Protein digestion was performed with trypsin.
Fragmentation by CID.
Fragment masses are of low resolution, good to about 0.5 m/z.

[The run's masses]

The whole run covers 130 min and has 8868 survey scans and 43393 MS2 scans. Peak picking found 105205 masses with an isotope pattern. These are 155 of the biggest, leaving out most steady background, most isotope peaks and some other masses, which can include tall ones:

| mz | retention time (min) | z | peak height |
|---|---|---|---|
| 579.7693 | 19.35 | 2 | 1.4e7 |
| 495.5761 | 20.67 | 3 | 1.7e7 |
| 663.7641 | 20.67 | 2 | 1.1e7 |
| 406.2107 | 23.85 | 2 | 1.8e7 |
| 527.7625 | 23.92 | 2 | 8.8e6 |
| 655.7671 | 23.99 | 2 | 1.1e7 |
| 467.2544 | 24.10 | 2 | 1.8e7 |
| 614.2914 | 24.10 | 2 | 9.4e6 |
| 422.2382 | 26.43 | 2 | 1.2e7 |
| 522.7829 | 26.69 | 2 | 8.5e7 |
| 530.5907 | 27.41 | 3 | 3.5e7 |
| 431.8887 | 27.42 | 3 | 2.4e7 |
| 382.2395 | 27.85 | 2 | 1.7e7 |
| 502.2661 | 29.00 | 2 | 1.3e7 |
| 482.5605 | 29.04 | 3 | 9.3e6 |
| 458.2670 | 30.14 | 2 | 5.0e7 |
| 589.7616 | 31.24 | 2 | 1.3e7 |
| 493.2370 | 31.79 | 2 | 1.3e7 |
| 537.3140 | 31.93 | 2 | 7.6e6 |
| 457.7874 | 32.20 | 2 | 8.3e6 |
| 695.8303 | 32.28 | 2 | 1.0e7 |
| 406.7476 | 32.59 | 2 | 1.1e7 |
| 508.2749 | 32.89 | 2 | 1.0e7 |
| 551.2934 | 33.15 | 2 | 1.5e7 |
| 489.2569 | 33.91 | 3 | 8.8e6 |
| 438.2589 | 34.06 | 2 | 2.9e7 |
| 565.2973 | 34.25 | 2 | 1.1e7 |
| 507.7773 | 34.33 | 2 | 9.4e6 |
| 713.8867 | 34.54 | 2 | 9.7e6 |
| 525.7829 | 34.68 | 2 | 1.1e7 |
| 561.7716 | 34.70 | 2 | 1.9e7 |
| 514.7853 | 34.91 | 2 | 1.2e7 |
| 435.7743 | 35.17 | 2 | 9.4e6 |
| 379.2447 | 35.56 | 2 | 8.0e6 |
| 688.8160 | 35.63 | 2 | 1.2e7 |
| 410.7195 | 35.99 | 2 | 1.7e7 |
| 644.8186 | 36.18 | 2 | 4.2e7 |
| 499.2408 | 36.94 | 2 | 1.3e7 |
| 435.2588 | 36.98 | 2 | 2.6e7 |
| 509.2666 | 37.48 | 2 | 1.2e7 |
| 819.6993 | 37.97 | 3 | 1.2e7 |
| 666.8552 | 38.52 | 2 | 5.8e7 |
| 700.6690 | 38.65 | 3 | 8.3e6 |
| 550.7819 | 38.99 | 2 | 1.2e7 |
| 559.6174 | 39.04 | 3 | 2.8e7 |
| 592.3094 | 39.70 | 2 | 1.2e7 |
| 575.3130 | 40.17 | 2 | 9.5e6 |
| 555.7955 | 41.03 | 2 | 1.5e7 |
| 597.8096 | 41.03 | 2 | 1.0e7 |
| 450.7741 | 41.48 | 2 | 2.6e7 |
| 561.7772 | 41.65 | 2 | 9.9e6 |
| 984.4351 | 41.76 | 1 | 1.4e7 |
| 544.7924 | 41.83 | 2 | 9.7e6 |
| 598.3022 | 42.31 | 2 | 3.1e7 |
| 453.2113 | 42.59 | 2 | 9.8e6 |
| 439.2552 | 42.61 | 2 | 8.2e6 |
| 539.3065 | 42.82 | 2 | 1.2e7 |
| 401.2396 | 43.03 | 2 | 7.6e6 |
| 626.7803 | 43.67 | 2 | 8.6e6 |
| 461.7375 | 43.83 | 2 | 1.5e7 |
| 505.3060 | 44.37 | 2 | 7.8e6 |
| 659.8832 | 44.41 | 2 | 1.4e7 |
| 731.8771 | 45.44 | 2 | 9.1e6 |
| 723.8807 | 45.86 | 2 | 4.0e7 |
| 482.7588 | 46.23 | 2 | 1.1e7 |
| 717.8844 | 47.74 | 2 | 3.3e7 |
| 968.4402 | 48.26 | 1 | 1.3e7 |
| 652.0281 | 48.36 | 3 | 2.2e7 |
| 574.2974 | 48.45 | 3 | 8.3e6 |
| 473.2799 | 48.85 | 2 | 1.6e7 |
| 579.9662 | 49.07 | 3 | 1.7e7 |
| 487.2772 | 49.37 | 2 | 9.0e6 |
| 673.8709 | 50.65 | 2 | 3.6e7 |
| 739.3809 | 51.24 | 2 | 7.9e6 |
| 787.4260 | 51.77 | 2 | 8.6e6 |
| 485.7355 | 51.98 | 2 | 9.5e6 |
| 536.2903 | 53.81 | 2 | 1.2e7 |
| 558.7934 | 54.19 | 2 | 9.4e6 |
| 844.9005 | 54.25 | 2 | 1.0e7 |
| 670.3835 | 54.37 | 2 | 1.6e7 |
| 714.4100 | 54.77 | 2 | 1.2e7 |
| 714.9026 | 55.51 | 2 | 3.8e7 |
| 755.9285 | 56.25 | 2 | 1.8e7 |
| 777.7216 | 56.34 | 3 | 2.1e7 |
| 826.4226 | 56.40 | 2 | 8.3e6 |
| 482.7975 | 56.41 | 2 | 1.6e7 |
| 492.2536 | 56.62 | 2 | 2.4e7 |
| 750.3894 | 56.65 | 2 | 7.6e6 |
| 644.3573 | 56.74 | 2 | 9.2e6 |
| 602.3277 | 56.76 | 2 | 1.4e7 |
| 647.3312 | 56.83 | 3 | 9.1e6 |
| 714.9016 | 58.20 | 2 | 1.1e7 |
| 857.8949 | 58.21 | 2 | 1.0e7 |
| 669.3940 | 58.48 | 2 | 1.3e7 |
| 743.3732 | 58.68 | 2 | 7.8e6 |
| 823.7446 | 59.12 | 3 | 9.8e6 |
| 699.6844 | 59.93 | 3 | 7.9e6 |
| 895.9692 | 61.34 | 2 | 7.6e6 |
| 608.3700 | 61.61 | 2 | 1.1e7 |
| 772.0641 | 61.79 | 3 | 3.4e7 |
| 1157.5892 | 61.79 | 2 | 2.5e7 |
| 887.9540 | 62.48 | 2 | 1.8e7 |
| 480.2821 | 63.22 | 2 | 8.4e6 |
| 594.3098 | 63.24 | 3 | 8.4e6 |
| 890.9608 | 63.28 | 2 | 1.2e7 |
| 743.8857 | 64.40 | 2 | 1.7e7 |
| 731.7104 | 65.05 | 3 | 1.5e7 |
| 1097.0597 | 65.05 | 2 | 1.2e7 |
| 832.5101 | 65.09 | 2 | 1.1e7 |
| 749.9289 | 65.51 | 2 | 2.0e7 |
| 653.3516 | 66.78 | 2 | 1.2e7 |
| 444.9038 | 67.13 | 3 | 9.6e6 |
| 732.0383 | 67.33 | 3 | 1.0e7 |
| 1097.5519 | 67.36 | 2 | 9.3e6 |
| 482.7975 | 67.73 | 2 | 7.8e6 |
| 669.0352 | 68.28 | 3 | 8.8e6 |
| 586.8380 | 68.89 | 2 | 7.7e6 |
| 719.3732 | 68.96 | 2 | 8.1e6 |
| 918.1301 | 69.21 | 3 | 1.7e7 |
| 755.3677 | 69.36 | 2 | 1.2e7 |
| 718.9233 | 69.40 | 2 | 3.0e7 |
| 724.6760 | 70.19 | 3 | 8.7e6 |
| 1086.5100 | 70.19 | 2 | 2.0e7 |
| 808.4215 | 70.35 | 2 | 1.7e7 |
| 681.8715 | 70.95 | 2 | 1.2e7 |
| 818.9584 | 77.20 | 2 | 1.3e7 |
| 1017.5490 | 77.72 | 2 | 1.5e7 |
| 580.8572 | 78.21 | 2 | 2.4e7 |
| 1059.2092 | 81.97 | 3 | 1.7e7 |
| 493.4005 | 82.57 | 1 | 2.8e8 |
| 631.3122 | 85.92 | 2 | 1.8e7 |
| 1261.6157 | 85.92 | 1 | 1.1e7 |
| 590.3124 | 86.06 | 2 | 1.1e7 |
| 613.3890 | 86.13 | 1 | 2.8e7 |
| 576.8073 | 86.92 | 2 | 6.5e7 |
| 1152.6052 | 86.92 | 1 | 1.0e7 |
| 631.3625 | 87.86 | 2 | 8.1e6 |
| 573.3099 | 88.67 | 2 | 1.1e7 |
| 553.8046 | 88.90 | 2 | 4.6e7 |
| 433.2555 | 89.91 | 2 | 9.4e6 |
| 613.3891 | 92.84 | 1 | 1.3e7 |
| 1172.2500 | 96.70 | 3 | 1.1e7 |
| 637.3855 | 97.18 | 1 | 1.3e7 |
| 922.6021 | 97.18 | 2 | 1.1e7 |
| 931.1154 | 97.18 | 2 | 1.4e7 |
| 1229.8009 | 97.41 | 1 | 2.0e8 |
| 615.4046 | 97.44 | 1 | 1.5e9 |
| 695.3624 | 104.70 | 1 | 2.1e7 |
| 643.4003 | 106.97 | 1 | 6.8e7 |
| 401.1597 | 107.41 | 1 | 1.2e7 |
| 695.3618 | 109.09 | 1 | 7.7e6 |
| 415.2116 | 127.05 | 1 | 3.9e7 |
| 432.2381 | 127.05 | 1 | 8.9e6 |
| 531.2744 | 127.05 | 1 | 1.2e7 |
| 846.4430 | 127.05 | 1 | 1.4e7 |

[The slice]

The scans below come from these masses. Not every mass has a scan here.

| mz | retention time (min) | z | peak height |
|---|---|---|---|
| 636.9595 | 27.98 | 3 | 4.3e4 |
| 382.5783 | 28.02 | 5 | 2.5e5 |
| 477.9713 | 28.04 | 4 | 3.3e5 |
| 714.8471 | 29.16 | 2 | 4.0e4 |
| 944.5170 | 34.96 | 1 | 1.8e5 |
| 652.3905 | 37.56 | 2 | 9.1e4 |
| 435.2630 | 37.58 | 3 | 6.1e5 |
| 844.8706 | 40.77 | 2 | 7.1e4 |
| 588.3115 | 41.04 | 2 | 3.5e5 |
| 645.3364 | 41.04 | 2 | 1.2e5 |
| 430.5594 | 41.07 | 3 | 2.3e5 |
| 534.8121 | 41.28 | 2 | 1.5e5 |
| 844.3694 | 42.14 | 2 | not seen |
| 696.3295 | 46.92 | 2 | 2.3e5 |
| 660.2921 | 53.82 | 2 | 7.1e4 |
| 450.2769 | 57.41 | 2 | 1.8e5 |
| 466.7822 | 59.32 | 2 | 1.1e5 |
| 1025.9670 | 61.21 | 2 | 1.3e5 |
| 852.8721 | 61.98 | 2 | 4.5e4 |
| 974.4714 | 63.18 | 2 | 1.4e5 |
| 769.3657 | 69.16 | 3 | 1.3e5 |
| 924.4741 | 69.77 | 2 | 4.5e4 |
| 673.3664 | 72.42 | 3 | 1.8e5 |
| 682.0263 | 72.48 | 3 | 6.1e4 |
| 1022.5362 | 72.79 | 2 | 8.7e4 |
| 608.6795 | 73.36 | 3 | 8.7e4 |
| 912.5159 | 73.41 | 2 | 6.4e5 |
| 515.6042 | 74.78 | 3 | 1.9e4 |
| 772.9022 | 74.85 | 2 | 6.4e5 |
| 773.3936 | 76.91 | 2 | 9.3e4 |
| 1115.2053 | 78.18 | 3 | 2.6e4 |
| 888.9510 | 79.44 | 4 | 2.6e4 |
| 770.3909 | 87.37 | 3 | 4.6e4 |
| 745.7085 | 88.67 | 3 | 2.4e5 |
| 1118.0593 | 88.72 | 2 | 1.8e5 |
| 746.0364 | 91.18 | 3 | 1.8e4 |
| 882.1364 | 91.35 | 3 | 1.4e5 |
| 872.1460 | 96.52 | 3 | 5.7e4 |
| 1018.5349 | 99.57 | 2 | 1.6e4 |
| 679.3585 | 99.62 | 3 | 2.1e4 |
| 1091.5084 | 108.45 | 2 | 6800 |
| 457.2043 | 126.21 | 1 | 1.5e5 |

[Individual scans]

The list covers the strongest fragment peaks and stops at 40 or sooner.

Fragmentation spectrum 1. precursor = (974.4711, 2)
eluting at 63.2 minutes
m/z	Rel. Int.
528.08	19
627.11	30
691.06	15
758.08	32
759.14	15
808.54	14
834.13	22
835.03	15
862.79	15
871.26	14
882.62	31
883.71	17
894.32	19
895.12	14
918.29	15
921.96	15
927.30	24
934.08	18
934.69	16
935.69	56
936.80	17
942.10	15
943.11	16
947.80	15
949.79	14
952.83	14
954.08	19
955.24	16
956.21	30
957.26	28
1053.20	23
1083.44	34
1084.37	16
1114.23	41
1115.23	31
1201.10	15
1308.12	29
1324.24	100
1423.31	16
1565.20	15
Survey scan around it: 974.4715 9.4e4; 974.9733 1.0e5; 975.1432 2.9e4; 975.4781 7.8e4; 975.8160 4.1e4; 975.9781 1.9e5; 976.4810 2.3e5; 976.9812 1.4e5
Candidates, best first:
- GINVFDTSPYYGGTLSEK	tentative, 60%
Identified fragments: y10 = 1114.23; y10 M+1 = 1115.23

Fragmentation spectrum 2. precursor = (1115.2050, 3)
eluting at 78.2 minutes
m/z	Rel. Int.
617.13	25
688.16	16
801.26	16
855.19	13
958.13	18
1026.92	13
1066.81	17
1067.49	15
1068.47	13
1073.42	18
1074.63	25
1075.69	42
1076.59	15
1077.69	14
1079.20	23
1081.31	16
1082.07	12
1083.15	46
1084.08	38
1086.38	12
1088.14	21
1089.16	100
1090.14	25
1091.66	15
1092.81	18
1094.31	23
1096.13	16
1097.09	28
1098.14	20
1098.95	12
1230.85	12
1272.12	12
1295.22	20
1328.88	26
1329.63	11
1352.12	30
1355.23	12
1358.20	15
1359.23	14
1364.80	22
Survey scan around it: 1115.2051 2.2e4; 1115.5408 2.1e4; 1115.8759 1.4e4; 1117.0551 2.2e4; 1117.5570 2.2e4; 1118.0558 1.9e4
Candidates, best first:
- VVEM(ox)QEILDQQLAEEAAEAEGDGALASIGNAR	tentative, 60%
Identified fragments: y6 = 617.13; y7 = 688.16; y8 = 801.26; b9 = 1073.42; b24++ = 1272.12

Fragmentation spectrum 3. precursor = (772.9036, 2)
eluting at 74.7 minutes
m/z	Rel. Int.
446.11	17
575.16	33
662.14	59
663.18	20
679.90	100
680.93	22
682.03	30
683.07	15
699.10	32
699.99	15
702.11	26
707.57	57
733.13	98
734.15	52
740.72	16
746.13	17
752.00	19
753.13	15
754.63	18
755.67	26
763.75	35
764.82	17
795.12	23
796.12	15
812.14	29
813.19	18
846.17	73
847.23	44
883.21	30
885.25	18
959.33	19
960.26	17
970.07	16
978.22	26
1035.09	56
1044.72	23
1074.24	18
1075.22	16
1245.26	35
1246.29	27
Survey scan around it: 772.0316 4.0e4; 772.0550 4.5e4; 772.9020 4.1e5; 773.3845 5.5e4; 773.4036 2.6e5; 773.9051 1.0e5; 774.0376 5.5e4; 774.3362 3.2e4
Candidates, best first:
- DALGNDIIASEWLK	confident, 99%
Identified fragments: y3 = 446.11; y4 = 575.16; y5 = 662.14; y5 M+1 = 663.18; y12++ = 679.90; b7-NH3 = 682.03; b7-NH3 M+1 = 683.07; b7 = 699.10; b7 M+1 = 699.99; y6 = 733.13; y6 M+1 = 734.15; precursor-H2O++ = 763.75; b8-NH3 = 795.12; b8-NH3 M+1 = 796.12; b8 = 812.14; b8 M+1 = 813.19; y7 = 846.17; y7 M+1 = 847.23; b9 = 883.21; y8 = 959.33; y9 = 1074.24; y11 = 1245.26; y11 M+1 = 1246.29

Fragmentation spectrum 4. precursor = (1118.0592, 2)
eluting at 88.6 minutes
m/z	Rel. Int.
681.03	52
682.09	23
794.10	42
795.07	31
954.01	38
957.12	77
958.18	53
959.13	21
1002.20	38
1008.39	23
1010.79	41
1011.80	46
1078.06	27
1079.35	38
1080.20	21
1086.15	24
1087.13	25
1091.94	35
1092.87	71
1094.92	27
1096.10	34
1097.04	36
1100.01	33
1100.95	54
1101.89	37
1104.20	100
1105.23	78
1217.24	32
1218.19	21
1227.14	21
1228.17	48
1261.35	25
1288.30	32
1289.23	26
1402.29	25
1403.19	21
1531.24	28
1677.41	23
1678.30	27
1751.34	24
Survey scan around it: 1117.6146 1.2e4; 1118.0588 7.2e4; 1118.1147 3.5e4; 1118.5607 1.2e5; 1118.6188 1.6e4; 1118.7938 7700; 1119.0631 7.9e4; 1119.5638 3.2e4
Candidates, best first:
- TLNTGAFQNAIFYLNSFADK	confident, 99%
Identified fragments: y6 = 681.03; y6 M+1 = 682.09; y7 = 794.10; y17++ = 954.01; y8 = 957.12; y8 M+1 = 958.18; y18++ = 1010.79; y9-H2O = 1086.15; y9-NH3 = 1087.13; y9 = 1104.20; y9 M+1 = 1105.23; y10 = 1217.24; y10 M+1 = 1218.19; b12-NH3 = 1261.35; y11 = 1288.30; y11 M+1 = 1289.23; y12 = 1402.29; y12 M+1 = 1403.19; y14 = 1677.41; y14 M+1 = 1678.30

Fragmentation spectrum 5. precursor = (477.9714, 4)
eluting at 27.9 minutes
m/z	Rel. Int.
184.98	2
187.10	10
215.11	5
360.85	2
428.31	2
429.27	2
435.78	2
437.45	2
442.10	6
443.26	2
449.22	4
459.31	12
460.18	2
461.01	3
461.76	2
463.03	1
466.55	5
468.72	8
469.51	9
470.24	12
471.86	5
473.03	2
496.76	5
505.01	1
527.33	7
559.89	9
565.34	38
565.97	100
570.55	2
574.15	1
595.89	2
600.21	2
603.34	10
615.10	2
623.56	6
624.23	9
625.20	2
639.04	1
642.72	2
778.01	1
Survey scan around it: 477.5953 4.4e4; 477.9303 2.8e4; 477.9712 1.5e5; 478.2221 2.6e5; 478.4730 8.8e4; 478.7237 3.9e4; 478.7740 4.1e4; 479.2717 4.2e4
Candidates, best first:
- TLDSAHHDDFHQPNFK	confident, 99%
Identified fragments: a2 = 187.10; b2 = 215.11; y7++ = 459.31; y11-H2O+++ or b12+++ = 468.72; b5-H2O = 470.24; b9++ = 496.76; y13+++ = 527.33; y9-H2O++ = 565.34; y14+++ = 565.97; y15+++ = 603.34

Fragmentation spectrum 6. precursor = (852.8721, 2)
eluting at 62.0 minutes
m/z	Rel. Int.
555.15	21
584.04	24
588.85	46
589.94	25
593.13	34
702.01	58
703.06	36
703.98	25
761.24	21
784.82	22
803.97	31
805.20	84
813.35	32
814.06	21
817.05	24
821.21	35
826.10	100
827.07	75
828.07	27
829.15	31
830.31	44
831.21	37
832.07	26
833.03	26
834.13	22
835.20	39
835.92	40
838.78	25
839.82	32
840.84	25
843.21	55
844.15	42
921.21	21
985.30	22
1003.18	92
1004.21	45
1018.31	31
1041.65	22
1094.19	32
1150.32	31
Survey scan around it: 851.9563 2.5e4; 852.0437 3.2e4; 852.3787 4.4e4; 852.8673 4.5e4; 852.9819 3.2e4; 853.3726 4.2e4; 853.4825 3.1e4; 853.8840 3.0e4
Candidates, best first:
- MGLC(cam)MGGHSAATAGNGGR	doubtful, 30%
- C(cam)FGFVNFENADDAAK	doubtful, 20%
Different peptides fit this precursor.
Identified fragments (best match): b5 = 593.13; b8-H2O = 826.10

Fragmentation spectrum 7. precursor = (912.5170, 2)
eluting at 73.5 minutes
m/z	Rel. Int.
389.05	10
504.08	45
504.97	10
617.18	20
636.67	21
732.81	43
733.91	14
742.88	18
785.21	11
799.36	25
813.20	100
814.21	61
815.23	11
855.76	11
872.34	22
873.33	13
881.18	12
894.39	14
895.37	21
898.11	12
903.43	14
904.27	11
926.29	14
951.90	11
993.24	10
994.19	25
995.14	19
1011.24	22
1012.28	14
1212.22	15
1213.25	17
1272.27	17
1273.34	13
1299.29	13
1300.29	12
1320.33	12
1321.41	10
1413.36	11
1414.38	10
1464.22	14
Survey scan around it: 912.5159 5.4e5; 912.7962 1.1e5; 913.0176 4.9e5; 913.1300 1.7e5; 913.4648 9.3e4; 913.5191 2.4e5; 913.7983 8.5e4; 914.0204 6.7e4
Candidates, best first:
- LLIANSGNDLPVIDLTR	confident, 99%
Identified fragments: y3 = 389.05; y4 = 504.08; y4 M+1 = 504.97; y5 = 617.18; y14++ = 742.88; y15++ = 799.36; y7 = 813.20; y7 M+1 = 814.21; y16++ = 855.76; b9-NH3 = 881.18; b9 = 898.11; precursor-H2O++ = 903.43; y8 = 926.29; b10-H2O = 993.24; b10-NH3 = 994.19; b10-NH3 M+1 = 995.14; b10 = 1011.24; b10 M+1 = 1012.28; y11 = 1212.22; y12 = 1299.29; y12 M+1 = 1300.29; b13 = 1320.33; b13 M+1 = 1321.41; y13 = 1413.36; y13 M+1 = 1414.38

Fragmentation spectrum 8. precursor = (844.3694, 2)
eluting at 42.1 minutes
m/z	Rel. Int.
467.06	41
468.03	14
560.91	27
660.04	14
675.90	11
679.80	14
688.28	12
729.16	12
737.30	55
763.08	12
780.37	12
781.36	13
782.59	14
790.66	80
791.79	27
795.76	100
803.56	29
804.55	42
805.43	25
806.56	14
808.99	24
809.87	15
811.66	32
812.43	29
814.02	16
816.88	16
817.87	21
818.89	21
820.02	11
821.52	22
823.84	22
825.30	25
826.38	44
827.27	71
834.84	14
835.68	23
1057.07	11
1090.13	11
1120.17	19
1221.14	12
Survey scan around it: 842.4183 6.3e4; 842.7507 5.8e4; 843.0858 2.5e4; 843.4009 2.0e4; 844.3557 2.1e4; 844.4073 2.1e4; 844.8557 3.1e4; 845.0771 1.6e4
Candidates, best first:
- TLEEM(ox)C(cam)QEAIEYR	fairly confident, 90%
Identified fragments: y3 = 467.06; y3 M+1 = 468.03; y11++ = 737.30; y6 or b6 = 780.37; precursor-H2O++ = 835.68

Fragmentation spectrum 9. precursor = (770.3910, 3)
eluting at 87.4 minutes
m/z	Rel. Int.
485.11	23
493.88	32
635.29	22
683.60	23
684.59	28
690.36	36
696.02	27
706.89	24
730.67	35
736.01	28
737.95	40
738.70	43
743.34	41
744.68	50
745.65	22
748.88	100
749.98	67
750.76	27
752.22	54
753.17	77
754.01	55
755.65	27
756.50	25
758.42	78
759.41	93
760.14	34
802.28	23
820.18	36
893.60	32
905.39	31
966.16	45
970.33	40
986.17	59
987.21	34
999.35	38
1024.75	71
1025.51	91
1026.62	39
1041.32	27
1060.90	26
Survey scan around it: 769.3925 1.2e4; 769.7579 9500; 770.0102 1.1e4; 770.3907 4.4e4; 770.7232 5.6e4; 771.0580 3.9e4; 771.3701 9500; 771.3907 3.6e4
Candidates, best first:
- FLDM(ox)FGDVVLGIPHSLFEEK	leaning, 65%
Identified fragments: y11++ = 635.29; y6 = 752.22

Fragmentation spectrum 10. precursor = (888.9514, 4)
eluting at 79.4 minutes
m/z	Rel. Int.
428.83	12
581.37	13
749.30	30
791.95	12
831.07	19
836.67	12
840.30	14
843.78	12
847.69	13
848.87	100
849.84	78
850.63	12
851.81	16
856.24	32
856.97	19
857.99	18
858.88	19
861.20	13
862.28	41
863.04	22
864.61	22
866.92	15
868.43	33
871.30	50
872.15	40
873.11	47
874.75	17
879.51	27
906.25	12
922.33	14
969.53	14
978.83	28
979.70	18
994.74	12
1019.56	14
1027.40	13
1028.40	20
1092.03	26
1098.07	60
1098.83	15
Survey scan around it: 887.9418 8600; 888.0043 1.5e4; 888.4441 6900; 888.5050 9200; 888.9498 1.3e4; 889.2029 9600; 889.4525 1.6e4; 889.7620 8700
Candidates, best first:
- M(ox)NPLVSVLHLYDVVNTPGVTADISHM(ox)DTGAVVR	fairly confident, 90%
Identified fragments: b13++ = 749.30; b15++ = 856.24; y8 = 864.61; y17++ = 871.30; y18++ = 922.33; y31+++ = 1098.07

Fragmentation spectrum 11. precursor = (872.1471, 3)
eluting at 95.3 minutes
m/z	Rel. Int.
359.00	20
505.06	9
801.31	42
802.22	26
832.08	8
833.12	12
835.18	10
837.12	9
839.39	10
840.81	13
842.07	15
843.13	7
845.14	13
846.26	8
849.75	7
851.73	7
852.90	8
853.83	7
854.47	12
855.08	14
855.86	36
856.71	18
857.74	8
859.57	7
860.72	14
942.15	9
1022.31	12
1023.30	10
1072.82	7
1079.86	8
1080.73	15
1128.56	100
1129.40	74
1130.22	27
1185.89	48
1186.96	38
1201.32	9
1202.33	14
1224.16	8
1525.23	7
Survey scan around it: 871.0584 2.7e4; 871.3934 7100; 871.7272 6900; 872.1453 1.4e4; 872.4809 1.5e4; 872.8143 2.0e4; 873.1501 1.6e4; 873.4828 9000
Candidates, best first:
- VIPDFPKPGIIFQDITTM(ox)LLDPK	leaning, 75%
Identified fragments: y3 = 359.00; y21+++ = 801.31; b15-H2O++ = 832.08; y22+++ = 839.39; b15++ = 840.81; y15++ = 860.72; b17++ = 942.15; y18++ = 1022.31; b20++ = 1128.56; b21++ = 1185.89

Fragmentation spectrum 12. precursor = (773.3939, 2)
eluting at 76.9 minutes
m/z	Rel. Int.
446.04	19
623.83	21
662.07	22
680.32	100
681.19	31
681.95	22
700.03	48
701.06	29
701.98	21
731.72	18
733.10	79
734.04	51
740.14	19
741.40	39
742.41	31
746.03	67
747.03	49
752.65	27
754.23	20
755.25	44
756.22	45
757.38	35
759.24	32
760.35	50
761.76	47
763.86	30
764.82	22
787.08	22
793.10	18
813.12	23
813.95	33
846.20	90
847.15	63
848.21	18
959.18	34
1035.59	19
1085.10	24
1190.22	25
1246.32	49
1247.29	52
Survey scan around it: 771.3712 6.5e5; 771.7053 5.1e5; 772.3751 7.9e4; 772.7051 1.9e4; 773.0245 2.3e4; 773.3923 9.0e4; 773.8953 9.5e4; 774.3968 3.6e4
Compared with scan 3, this peptide measures about 0.98 Da heavier. Recurring here: that scan's y3, y5, y6, y7, y8 and y12++.
Candidates, best first:
- DALGN(deam)DIIASEWLK	fairly confident, 95%
Identified fragments: y3 = 446.04; y11++ = 623.83; y5 = 662.07; y12++ = 680.32; b7 = 700.03; y6 = 733.10; b8 = 813.12; y7 = 846.20; y7 M+1 = 847.15; y8 = 959.18; y11 = 1246.32

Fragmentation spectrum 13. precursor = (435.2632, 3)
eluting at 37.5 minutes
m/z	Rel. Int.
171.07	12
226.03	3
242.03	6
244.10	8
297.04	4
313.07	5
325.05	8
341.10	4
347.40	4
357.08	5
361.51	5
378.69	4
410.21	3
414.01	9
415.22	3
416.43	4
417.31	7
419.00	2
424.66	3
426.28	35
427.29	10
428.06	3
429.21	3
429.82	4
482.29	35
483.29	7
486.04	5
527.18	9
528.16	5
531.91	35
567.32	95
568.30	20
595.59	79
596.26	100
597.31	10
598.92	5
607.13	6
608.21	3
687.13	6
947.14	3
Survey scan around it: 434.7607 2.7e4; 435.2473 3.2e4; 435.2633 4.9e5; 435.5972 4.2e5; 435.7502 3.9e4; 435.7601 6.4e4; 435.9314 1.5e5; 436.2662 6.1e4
Candidates, best first:
- LGAVLQHEVIPK	confident, 99%
Identified fragments: b2 = 171.07; y2-H2O = 226.03; b3 = 242.03; y2 = 244.10; b4 = 341.10; y3 = 357.08; b8++ = 424.66; y8++ = 482.29; y9++ = 531.91; y10++ = 567.32; y11++ = 596.26

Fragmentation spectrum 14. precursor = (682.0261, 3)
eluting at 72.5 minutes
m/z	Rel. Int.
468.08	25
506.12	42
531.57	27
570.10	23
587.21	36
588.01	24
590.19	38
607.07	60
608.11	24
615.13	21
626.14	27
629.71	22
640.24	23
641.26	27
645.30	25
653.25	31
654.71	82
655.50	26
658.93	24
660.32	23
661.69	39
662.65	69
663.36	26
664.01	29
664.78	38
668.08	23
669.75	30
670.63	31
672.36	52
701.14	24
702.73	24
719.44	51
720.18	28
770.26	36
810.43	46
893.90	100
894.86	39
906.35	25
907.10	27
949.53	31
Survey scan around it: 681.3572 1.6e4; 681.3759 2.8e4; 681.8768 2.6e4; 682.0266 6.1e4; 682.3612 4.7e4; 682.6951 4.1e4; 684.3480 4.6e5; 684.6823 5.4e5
Candidates, best first:
- AGEPITADDLGVGGALTVLM(ox)K	fairly confident, 90%
Identified fragments: b5 = 468.08; y4 = 506.12; y11++ = 531.57; b12++ = 570.10; y5 = 607.07; y5 M+1 = 608.11; b7 = 640.24; y13++ = 645.30; b15++ = 662.65; y14++ = 702.73; b16++ = 719.44; y6 = 720.18; b17++ = 770.26; b18-H2O++ = 810.43; y18++ = 893.90; b20++ = 949.53

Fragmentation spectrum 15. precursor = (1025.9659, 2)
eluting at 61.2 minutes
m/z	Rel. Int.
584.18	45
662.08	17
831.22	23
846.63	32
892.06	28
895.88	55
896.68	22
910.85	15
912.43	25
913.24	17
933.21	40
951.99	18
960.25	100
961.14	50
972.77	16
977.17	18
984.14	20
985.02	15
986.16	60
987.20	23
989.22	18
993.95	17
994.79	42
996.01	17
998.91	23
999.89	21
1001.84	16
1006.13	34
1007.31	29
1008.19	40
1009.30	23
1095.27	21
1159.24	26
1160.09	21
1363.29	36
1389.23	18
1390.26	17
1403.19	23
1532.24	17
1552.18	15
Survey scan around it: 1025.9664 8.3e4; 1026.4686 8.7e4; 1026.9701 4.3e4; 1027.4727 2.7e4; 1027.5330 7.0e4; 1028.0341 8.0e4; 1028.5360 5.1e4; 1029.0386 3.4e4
Candidates, best first:
- VQVGDYPERDPFEEEEI	fairly confident, 90%
Identified fragments: b6 = 662.08; b14++ = 831.22; y7 = 892.06; b15++ = 895.88; y15++ = 912.43; b16++ = 960.25; y8-H2O = 989.22; b10 = 1159.24; b10 M+1 = 1160.09; y11 = 1389.23; y11 M+1 = 1390.26; b12 = 1403.19; b13 = 1532.24

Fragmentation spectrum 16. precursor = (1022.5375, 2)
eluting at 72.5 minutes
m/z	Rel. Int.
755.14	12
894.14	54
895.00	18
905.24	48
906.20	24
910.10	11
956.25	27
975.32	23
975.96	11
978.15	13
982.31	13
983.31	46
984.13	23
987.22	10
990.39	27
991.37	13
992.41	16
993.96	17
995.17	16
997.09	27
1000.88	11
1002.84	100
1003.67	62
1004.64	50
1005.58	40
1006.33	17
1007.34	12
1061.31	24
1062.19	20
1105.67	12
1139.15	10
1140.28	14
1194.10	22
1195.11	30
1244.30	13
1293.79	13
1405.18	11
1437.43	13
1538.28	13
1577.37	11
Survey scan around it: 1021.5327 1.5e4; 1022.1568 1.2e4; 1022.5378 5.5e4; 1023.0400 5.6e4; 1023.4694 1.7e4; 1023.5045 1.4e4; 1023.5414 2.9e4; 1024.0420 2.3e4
Candidates, best first:
- AGEPITADDLGVGGALTVLM(ox)K	fairly confident, 90%
Identified fragments: b8 = 755.14; y18++ = 894.14; y9 = 905.24; y9 M+1 = 906.20; b10 = 983.31; b10 M+1 = 984.13; y11 = 1061.31; y11 M+1 = 1062.19; b16 = 1437.43

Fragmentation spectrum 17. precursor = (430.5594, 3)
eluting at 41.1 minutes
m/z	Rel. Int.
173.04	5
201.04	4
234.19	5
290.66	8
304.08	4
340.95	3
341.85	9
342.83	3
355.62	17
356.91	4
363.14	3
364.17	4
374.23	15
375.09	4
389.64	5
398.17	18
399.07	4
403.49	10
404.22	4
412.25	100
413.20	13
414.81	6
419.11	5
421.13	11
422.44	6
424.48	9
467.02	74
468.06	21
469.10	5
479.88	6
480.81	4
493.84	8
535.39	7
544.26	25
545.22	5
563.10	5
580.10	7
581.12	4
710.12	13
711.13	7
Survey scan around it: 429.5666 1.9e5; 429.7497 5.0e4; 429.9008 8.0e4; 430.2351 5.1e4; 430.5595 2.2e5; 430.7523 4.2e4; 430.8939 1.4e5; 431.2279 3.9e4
Candidates, best first:
- THPINFLYER	confident, 99%
Identified fragments: y4++ = 290.66; y2 = 304.08; y5++ = 364.17; b7-H2O++ or b7-NH3++ = 403.49; b7++ = 412.25; y6++ or a4 = 421.13; precursor-H2O+++ = 424.48; y3 = 467.02; y3 M+1 = 468.06; b8++ = 493.84; y4 = 580.10; b6 = 710.12; b6 M+1 = 711.13

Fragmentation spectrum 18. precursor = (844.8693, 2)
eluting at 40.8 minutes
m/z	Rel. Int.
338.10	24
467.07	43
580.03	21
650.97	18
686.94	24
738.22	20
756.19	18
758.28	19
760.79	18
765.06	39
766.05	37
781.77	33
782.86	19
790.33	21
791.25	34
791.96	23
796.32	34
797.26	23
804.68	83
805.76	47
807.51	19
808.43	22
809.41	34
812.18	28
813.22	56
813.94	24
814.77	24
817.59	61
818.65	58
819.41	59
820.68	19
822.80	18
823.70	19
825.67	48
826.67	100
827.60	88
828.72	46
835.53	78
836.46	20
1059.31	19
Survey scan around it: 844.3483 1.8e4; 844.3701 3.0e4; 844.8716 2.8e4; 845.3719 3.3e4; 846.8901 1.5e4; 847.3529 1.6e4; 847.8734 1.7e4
Candidates, best first:
- TLEEM(ox)C(cam)QEAIEYR picked at isotope +1	doubtful, 30%
Identified fragments: y2 = 338.10; y3 = 467.07; precursor-H2O++ = 835.53

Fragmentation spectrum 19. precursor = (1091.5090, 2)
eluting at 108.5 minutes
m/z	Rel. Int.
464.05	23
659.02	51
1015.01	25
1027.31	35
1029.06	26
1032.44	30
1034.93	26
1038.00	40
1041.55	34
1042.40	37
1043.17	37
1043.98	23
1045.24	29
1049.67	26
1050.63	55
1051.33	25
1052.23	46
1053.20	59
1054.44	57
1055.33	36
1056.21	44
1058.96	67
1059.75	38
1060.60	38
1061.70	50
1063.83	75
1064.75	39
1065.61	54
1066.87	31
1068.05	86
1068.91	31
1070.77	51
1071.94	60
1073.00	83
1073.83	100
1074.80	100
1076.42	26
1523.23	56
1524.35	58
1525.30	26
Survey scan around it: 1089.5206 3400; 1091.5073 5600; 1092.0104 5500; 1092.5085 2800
Candidates, best first:
- (pyro)-QDDGPYPTELM(ox)DFLIAMVK	doubtful, 35%
- (pyro)-QDDGPYPTELMDFLIAM(ox)VK	doubtful, 20%
Too few site-determining ions to place the modification firmly.
Identified fragments (best match): b6 = 659.02

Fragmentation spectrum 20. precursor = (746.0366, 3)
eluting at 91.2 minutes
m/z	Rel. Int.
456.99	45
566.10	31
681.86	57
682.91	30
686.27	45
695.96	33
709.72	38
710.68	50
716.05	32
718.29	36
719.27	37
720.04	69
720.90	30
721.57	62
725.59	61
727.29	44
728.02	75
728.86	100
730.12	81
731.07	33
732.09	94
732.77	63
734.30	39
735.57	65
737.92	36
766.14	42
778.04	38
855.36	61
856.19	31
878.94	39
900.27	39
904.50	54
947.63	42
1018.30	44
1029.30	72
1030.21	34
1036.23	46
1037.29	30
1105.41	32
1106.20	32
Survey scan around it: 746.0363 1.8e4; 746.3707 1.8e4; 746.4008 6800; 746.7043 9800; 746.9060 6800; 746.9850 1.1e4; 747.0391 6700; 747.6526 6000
Candidates, best first:
- TLNTGAFQNAIFYLN(deam)SFADK	tentative, 50%
Identified fragments: b11++ = 566.10; b13++ = 721.57; y13++ = 766.14; b14++ = 778.04; b16++ = 878.94; b10 = 1018.30; y9 = 1105.41

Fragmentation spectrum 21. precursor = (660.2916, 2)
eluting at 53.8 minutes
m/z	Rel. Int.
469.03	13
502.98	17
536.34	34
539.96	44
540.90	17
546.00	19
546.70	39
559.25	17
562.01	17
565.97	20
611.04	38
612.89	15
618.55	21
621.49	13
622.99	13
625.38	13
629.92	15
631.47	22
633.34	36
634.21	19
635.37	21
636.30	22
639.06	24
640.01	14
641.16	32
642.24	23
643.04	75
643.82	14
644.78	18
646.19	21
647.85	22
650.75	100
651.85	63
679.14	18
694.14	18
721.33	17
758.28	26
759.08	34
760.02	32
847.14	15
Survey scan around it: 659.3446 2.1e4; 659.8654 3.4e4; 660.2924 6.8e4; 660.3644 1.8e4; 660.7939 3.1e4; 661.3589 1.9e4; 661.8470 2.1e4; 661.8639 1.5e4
Candidates, best first:
- IDFGEFAAM(ox)M(ox)R	confident, 98%
Identified fragments: y3 = 469.03; y4 = 539.96; y4 M+1 = 540.90; b5 = 562.01; y5 = 611.04; y6 = 758.28

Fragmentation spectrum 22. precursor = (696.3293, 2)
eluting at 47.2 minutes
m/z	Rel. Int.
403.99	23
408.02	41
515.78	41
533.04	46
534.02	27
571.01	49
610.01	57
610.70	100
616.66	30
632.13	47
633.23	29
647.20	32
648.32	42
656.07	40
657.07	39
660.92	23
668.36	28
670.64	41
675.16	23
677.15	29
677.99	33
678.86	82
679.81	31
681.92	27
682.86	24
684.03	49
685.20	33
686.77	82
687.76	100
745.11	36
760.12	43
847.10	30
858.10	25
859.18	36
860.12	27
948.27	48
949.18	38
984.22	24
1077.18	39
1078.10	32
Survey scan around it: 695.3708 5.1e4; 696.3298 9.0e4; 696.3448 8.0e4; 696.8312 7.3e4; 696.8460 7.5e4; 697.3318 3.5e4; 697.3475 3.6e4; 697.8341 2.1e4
Candidates, best first:
- NSLETYIYNM(ox)K	confident, 99%
Identified fragments: y3 = 408.02; y4 = 571.01; y5 = 684.03; y6 = 847.10; y7 = 948.27; b8 = 984.22; y8 = 1077.18; y8 M+1 = 1078.10

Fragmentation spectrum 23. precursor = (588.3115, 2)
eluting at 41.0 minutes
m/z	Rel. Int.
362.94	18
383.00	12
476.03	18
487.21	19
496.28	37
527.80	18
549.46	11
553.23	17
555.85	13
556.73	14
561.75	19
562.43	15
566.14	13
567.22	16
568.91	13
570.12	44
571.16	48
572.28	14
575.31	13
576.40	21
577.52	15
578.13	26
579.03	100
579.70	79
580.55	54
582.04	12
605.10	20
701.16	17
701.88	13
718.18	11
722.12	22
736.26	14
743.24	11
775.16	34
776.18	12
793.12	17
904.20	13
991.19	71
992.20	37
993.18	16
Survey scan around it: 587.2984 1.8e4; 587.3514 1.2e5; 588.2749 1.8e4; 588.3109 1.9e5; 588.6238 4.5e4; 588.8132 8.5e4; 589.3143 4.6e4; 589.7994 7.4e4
Candidates, best first:
- ALSEGLELTDK	confident, 99%
Identified fragments: y3 = 362.94; b4-H2O = 383.00; y4 = 476.03; y9++ = 496.28; b6 = 571.16; b6 M+1 = 572.28; precursor-H2O++ = 579.03; y5 = 605.10; y6-NH3 = 701.16; y6 = 718.18; y7 = 775.16; y7 M+1 = 776.18; y8 = 904.20; y9 = 991.19; y9 M+1 = 992.20

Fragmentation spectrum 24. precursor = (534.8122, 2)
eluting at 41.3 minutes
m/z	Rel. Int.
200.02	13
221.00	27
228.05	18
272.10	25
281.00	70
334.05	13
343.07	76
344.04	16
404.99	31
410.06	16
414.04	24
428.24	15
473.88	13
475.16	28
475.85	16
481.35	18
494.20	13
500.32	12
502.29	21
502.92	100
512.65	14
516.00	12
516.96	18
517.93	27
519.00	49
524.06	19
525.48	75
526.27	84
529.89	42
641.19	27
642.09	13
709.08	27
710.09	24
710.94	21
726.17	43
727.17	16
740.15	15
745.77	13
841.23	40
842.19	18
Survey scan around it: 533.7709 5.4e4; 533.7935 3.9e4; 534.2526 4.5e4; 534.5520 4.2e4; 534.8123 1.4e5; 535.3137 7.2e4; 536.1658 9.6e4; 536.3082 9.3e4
Candidates, best first:
- NLTVNIAAPR	confident, 99%
Identified fragments: a2 = 200.02; b2 = 228.05; y2 = 272.10; y3 = 343.07; b4-H2O = 410.06; y4 = 414.04; b4 = 428.24; b5-H2O = 524.06; precursor-H2O++ = 525.48; y6 = 641.19; y6 M+1 = 642.09; b7 = 726.17; b7 M+1 = 727.17; y7 = 740.15; y8 = 841.23; y8 M+1 = 842.19

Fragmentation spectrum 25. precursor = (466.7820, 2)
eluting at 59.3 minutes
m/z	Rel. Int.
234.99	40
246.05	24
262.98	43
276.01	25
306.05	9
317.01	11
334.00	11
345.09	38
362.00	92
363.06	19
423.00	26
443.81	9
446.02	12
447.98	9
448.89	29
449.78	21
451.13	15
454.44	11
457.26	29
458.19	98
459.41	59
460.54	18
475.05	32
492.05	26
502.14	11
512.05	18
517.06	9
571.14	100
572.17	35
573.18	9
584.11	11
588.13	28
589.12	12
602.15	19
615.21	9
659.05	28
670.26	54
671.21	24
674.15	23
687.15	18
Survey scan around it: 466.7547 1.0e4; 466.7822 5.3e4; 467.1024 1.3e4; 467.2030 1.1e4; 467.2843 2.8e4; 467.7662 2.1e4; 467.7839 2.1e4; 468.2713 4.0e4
Candidates, best first:
- DFVILVAR	fairly confident, 95%
Identified fragments: a2 = 234.99; y2 = 246.05; b2 = 262.98; a3 = 334.00; y3 = 345.09; b3 = 362.00; b3 M+1 = 363.06; y4 = 458.19; b4 = 475.05; y5 = 571.14; y5 M+1 = 572.17; b5 = 588.13; b5 M+1 = 589.12; y6 = 670.26; y6 M+1 = 671.21

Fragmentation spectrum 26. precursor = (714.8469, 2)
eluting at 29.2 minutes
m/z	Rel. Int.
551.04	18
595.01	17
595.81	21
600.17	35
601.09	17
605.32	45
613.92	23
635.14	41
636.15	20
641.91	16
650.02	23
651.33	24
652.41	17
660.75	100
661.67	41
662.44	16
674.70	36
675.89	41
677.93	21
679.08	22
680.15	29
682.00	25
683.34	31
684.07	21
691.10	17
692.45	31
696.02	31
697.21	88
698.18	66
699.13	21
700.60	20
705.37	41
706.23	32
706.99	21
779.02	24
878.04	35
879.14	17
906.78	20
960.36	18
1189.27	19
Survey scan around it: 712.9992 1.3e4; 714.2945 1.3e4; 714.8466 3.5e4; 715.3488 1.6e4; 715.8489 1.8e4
Candidates, best first:
- (pyro)-QKPTIVEDESDGK	fairly confident, 90%
Identified fragments: b5 = 551.04; y11++ = 595.01; y6 or b6 = 650.02; precursor-H2O++ = 705.37; y7 or b7 = 779.02; y8 = 878.04; y8 M+1 = 879.14; y11 = 1189.27

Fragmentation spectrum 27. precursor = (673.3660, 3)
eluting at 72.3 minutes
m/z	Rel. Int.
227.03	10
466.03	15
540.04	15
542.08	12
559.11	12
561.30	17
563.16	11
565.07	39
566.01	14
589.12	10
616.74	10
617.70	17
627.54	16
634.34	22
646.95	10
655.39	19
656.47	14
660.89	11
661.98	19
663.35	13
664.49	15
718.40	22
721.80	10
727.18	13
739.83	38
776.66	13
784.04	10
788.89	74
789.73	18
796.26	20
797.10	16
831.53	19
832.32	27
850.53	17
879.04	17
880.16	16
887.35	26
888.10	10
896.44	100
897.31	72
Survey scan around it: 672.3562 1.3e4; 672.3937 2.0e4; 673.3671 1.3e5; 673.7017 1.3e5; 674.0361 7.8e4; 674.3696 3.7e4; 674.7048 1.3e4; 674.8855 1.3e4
Candidates, best first:
- LIQ(deam)AIEDLKLDSLVM(ox)GSR	fairly confident, 90%
Identified fragments: b2 = 227.03; y4 = 466.03; y5 = 565.07; y5 M+1 = 566.01; y11++ = 617.70; b13-H2O++ = 718.40; b13++ = 727.18; y13++ = 739.83; y14++ = 796.26; b15++ = 850.53; b16++ = 879.04; y16++ = 896.44

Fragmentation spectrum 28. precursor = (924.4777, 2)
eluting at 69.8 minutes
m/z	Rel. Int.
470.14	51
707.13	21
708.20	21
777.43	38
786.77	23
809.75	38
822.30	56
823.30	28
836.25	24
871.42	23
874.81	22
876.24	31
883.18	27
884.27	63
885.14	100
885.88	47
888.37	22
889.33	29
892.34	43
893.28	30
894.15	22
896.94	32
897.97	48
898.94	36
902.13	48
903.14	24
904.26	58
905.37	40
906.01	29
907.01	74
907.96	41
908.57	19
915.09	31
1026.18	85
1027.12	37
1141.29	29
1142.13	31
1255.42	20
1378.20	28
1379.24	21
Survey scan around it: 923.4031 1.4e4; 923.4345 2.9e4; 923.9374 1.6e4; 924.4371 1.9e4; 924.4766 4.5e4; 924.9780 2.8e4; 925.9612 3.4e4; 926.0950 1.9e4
Candidates, best first:
- FFIGELDPSASTIPEPK	fairly confident, 90%
Identified fragments: y4 = 470.14; b6 = 707.13; y15++ = 777.43; b7 = 822.30; b7 M+1 = 823.30; precursor-H2O++ = 915.09; y10 = 1026.18; y10 M+1 = 1027.12; y11 = 1141.29

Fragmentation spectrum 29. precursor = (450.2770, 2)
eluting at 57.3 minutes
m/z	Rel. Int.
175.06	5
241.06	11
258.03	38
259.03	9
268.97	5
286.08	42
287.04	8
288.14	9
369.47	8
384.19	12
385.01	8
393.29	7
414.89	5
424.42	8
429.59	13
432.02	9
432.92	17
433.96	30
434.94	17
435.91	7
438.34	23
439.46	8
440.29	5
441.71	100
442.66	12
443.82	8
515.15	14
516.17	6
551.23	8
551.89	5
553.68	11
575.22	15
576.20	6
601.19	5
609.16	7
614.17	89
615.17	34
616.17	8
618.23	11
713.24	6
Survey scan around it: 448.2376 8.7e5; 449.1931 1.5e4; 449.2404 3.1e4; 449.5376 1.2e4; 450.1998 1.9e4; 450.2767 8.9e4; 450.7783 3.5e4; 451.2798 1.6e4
Candidates, best first:
- WVVNLIR	fairly confident, 95%
Identified fragments: y1 = 175.06; a2 = 258.03; b2 = 286.08; y2 = 288.14; y3-NH3 = 384.19; y4 = 515.15; y5 = 614.17; y5 M+1 = 615.17; y6 = 713.24

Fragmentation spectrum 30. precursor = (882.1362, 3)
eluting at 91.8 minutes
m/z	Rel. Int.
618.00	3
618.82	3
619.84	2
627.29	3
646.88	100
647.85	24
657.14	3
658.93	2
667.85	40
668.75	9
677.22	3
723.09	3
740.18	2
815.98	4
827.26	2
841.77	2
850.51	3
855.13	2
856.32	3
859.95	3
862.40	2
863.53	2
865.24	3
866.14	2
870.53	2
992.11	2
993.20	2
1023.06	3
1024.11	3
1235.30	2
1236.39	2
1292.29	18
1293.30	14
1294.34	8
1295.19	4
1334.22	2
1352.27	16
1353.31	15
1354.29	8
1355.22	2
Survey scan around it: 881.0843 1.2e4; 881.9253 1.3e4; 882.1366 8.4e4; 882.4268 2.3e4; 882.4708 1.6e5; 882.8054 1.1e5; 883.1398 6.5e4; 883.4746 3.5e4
Candidates, best first:
- SPPLDFPLEGVTVPPPLPDFVEPGK	tentative, 60%
Identified fragments: b12-H2O++ = 618.00; b12++ = 627.29; y12++ = 646.88; b6 = 657.14; b13-H2O++ = 667.85; y12 = 1292.29; y12 M+1 = 1293.30; b13 = 1352.27; b13 M+1 = 1353.31

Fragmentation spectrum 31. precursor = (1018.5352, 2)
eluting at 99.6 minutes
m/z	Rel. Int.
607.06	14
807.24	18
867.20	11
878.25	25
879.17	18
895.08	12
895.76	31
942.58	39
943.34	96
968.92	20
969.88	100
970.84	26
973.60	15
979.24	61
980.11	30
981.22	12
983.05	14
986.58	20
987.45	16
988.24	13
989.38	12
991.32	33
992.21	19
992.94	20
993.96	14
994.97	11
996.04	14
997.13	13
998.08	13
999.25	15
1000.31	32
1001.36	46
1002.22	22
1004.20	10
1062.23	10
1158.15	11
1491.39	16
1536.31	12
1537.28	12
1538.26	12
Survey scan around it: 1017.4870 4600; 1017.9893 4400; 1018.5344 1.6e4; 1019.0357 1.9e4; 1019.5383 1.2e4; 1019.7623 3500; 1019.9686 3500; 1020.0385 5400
Candidates, best first:
- VFGPVSEEEAIATVLEAFK	confident, 99%
Identified fragments: y5 = 607.06; y7 = 807.24; y8 = 878.25; y8 M+1 = 879.17; y17++ = 895.76; y18++ = 968.92; y9 = 991.32; y9 M+1 = 992.21; y10 = 1062.23

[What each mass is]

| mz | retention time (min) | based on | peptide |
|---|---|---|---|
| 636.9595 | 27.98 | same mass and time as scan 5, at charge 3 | TLDSAHHDDFHQPNFK |
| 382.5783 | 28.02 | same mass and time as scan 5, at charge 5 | TLDSAHHDDFHQPNFK |
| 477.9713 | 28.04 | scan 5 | TLDSAHHDDFHQPNFK |
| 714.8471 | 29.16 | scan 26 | (pyro)-QKPTIVEDESDGK |
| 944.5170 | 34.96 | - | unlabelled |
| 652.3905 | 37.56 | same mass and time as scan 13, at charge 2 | LGAVLQHEVIPK |
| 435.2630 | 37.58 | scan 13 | LGAVLQHEVIPK |
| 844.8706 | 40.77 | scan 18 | TLEEM(ox)C(cam)QEAIEYR picked at isotope +1 (only a guess) |
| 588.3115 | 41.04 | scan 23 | ALSEGLELTDK |
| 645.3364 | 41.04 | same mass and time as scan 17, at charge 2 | THPINFLYER |
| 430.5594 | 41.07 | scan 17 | THPINFLYER |
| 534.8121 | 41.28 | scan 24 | NLTVNIAAPR |
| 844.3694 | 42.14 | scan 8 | TLEEM(ox)C(cam)QEAIEYR |
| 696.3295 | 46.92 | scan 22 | NSLETYIYNM(ox)K |
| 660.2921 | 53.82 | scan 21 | IDFGEFAAM(ox)M(ox)R |
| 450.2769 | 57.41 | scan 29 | WVVNLIR |
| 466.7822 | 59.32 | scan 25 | DFVILVAR |
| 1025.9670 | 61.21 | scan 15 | VQVGDYPERDPFEEEEI |
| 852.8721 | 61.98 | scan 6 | MGLC(cam)MGGHSAATAGNGGR (only a guess) |
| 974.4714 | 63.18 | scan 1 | GINVFDTSPYYGGTLSEK (uncertain) |
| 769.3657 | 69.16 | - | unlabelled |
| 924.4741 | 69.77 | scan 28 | FFIGELDPSASTIPEPK |
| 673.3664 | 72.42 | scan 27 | LIQ(deam)AIEDLKLDSLVM(ox)GSR |
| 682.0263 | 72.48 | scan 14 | AGEPITADDLGVGGALTVLM(ox)K |
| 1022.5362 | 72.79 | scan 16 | AGEPITADDLGVGGALTVLM(ox)K |
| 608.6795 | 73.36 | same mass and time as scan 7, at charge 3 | LLIANSGNDLPVIDLTR |
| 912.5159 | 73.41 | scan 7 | LLIANSGNDLPVIDLTR |
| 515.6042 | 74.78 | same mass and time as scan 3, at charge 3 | DALGNDIIASEWLK |
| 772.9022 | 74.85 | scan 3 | DALGNDIIASEWLK |
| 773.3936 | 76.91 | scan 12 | DALGN(deam)DIIASEWLK |
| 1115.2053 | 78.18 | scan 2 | VVEM(ox)QEILDQQLAEEAAEAEGDGALASIGNAR (uncertain) |
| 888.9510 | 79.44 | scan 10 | M(ox)NPLVSVLHLYDVVNTPGVTADISHM(ox)DTGAVVR |
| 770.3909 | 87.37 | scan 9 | FLDM(ox)FGDVVLGIPHSLFEEK (uncertain) |
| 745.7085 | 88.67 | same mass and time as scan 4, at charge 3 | TLNTGAFQNAIFYLNSFADK |
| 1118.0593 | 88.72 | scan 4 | TLNTGAFQNAIFYLNSFADK |
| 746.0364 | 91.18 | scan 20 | TLNTGAFQNAIFYLN(deam)SFADK (only a guess) |
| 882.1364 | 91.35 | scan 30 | SPPLDFPLEGVTVPPPLPDFVEPGK (uncertain) |
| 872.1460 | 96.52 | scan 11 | VIPDFPKPGIIFQDITTM(ox)LLDPK (uncertain) |
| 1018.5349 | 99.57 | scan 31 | VFGPVSEEEAIATVLEAFK |
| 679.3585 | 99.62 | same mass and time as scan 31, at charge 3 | VFGPVSEEEAIATVLEAFK |
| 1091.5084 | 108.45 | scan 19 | (pyro)-QDDGPYPTELM(ox)DFLIAMVK (only a guess) |
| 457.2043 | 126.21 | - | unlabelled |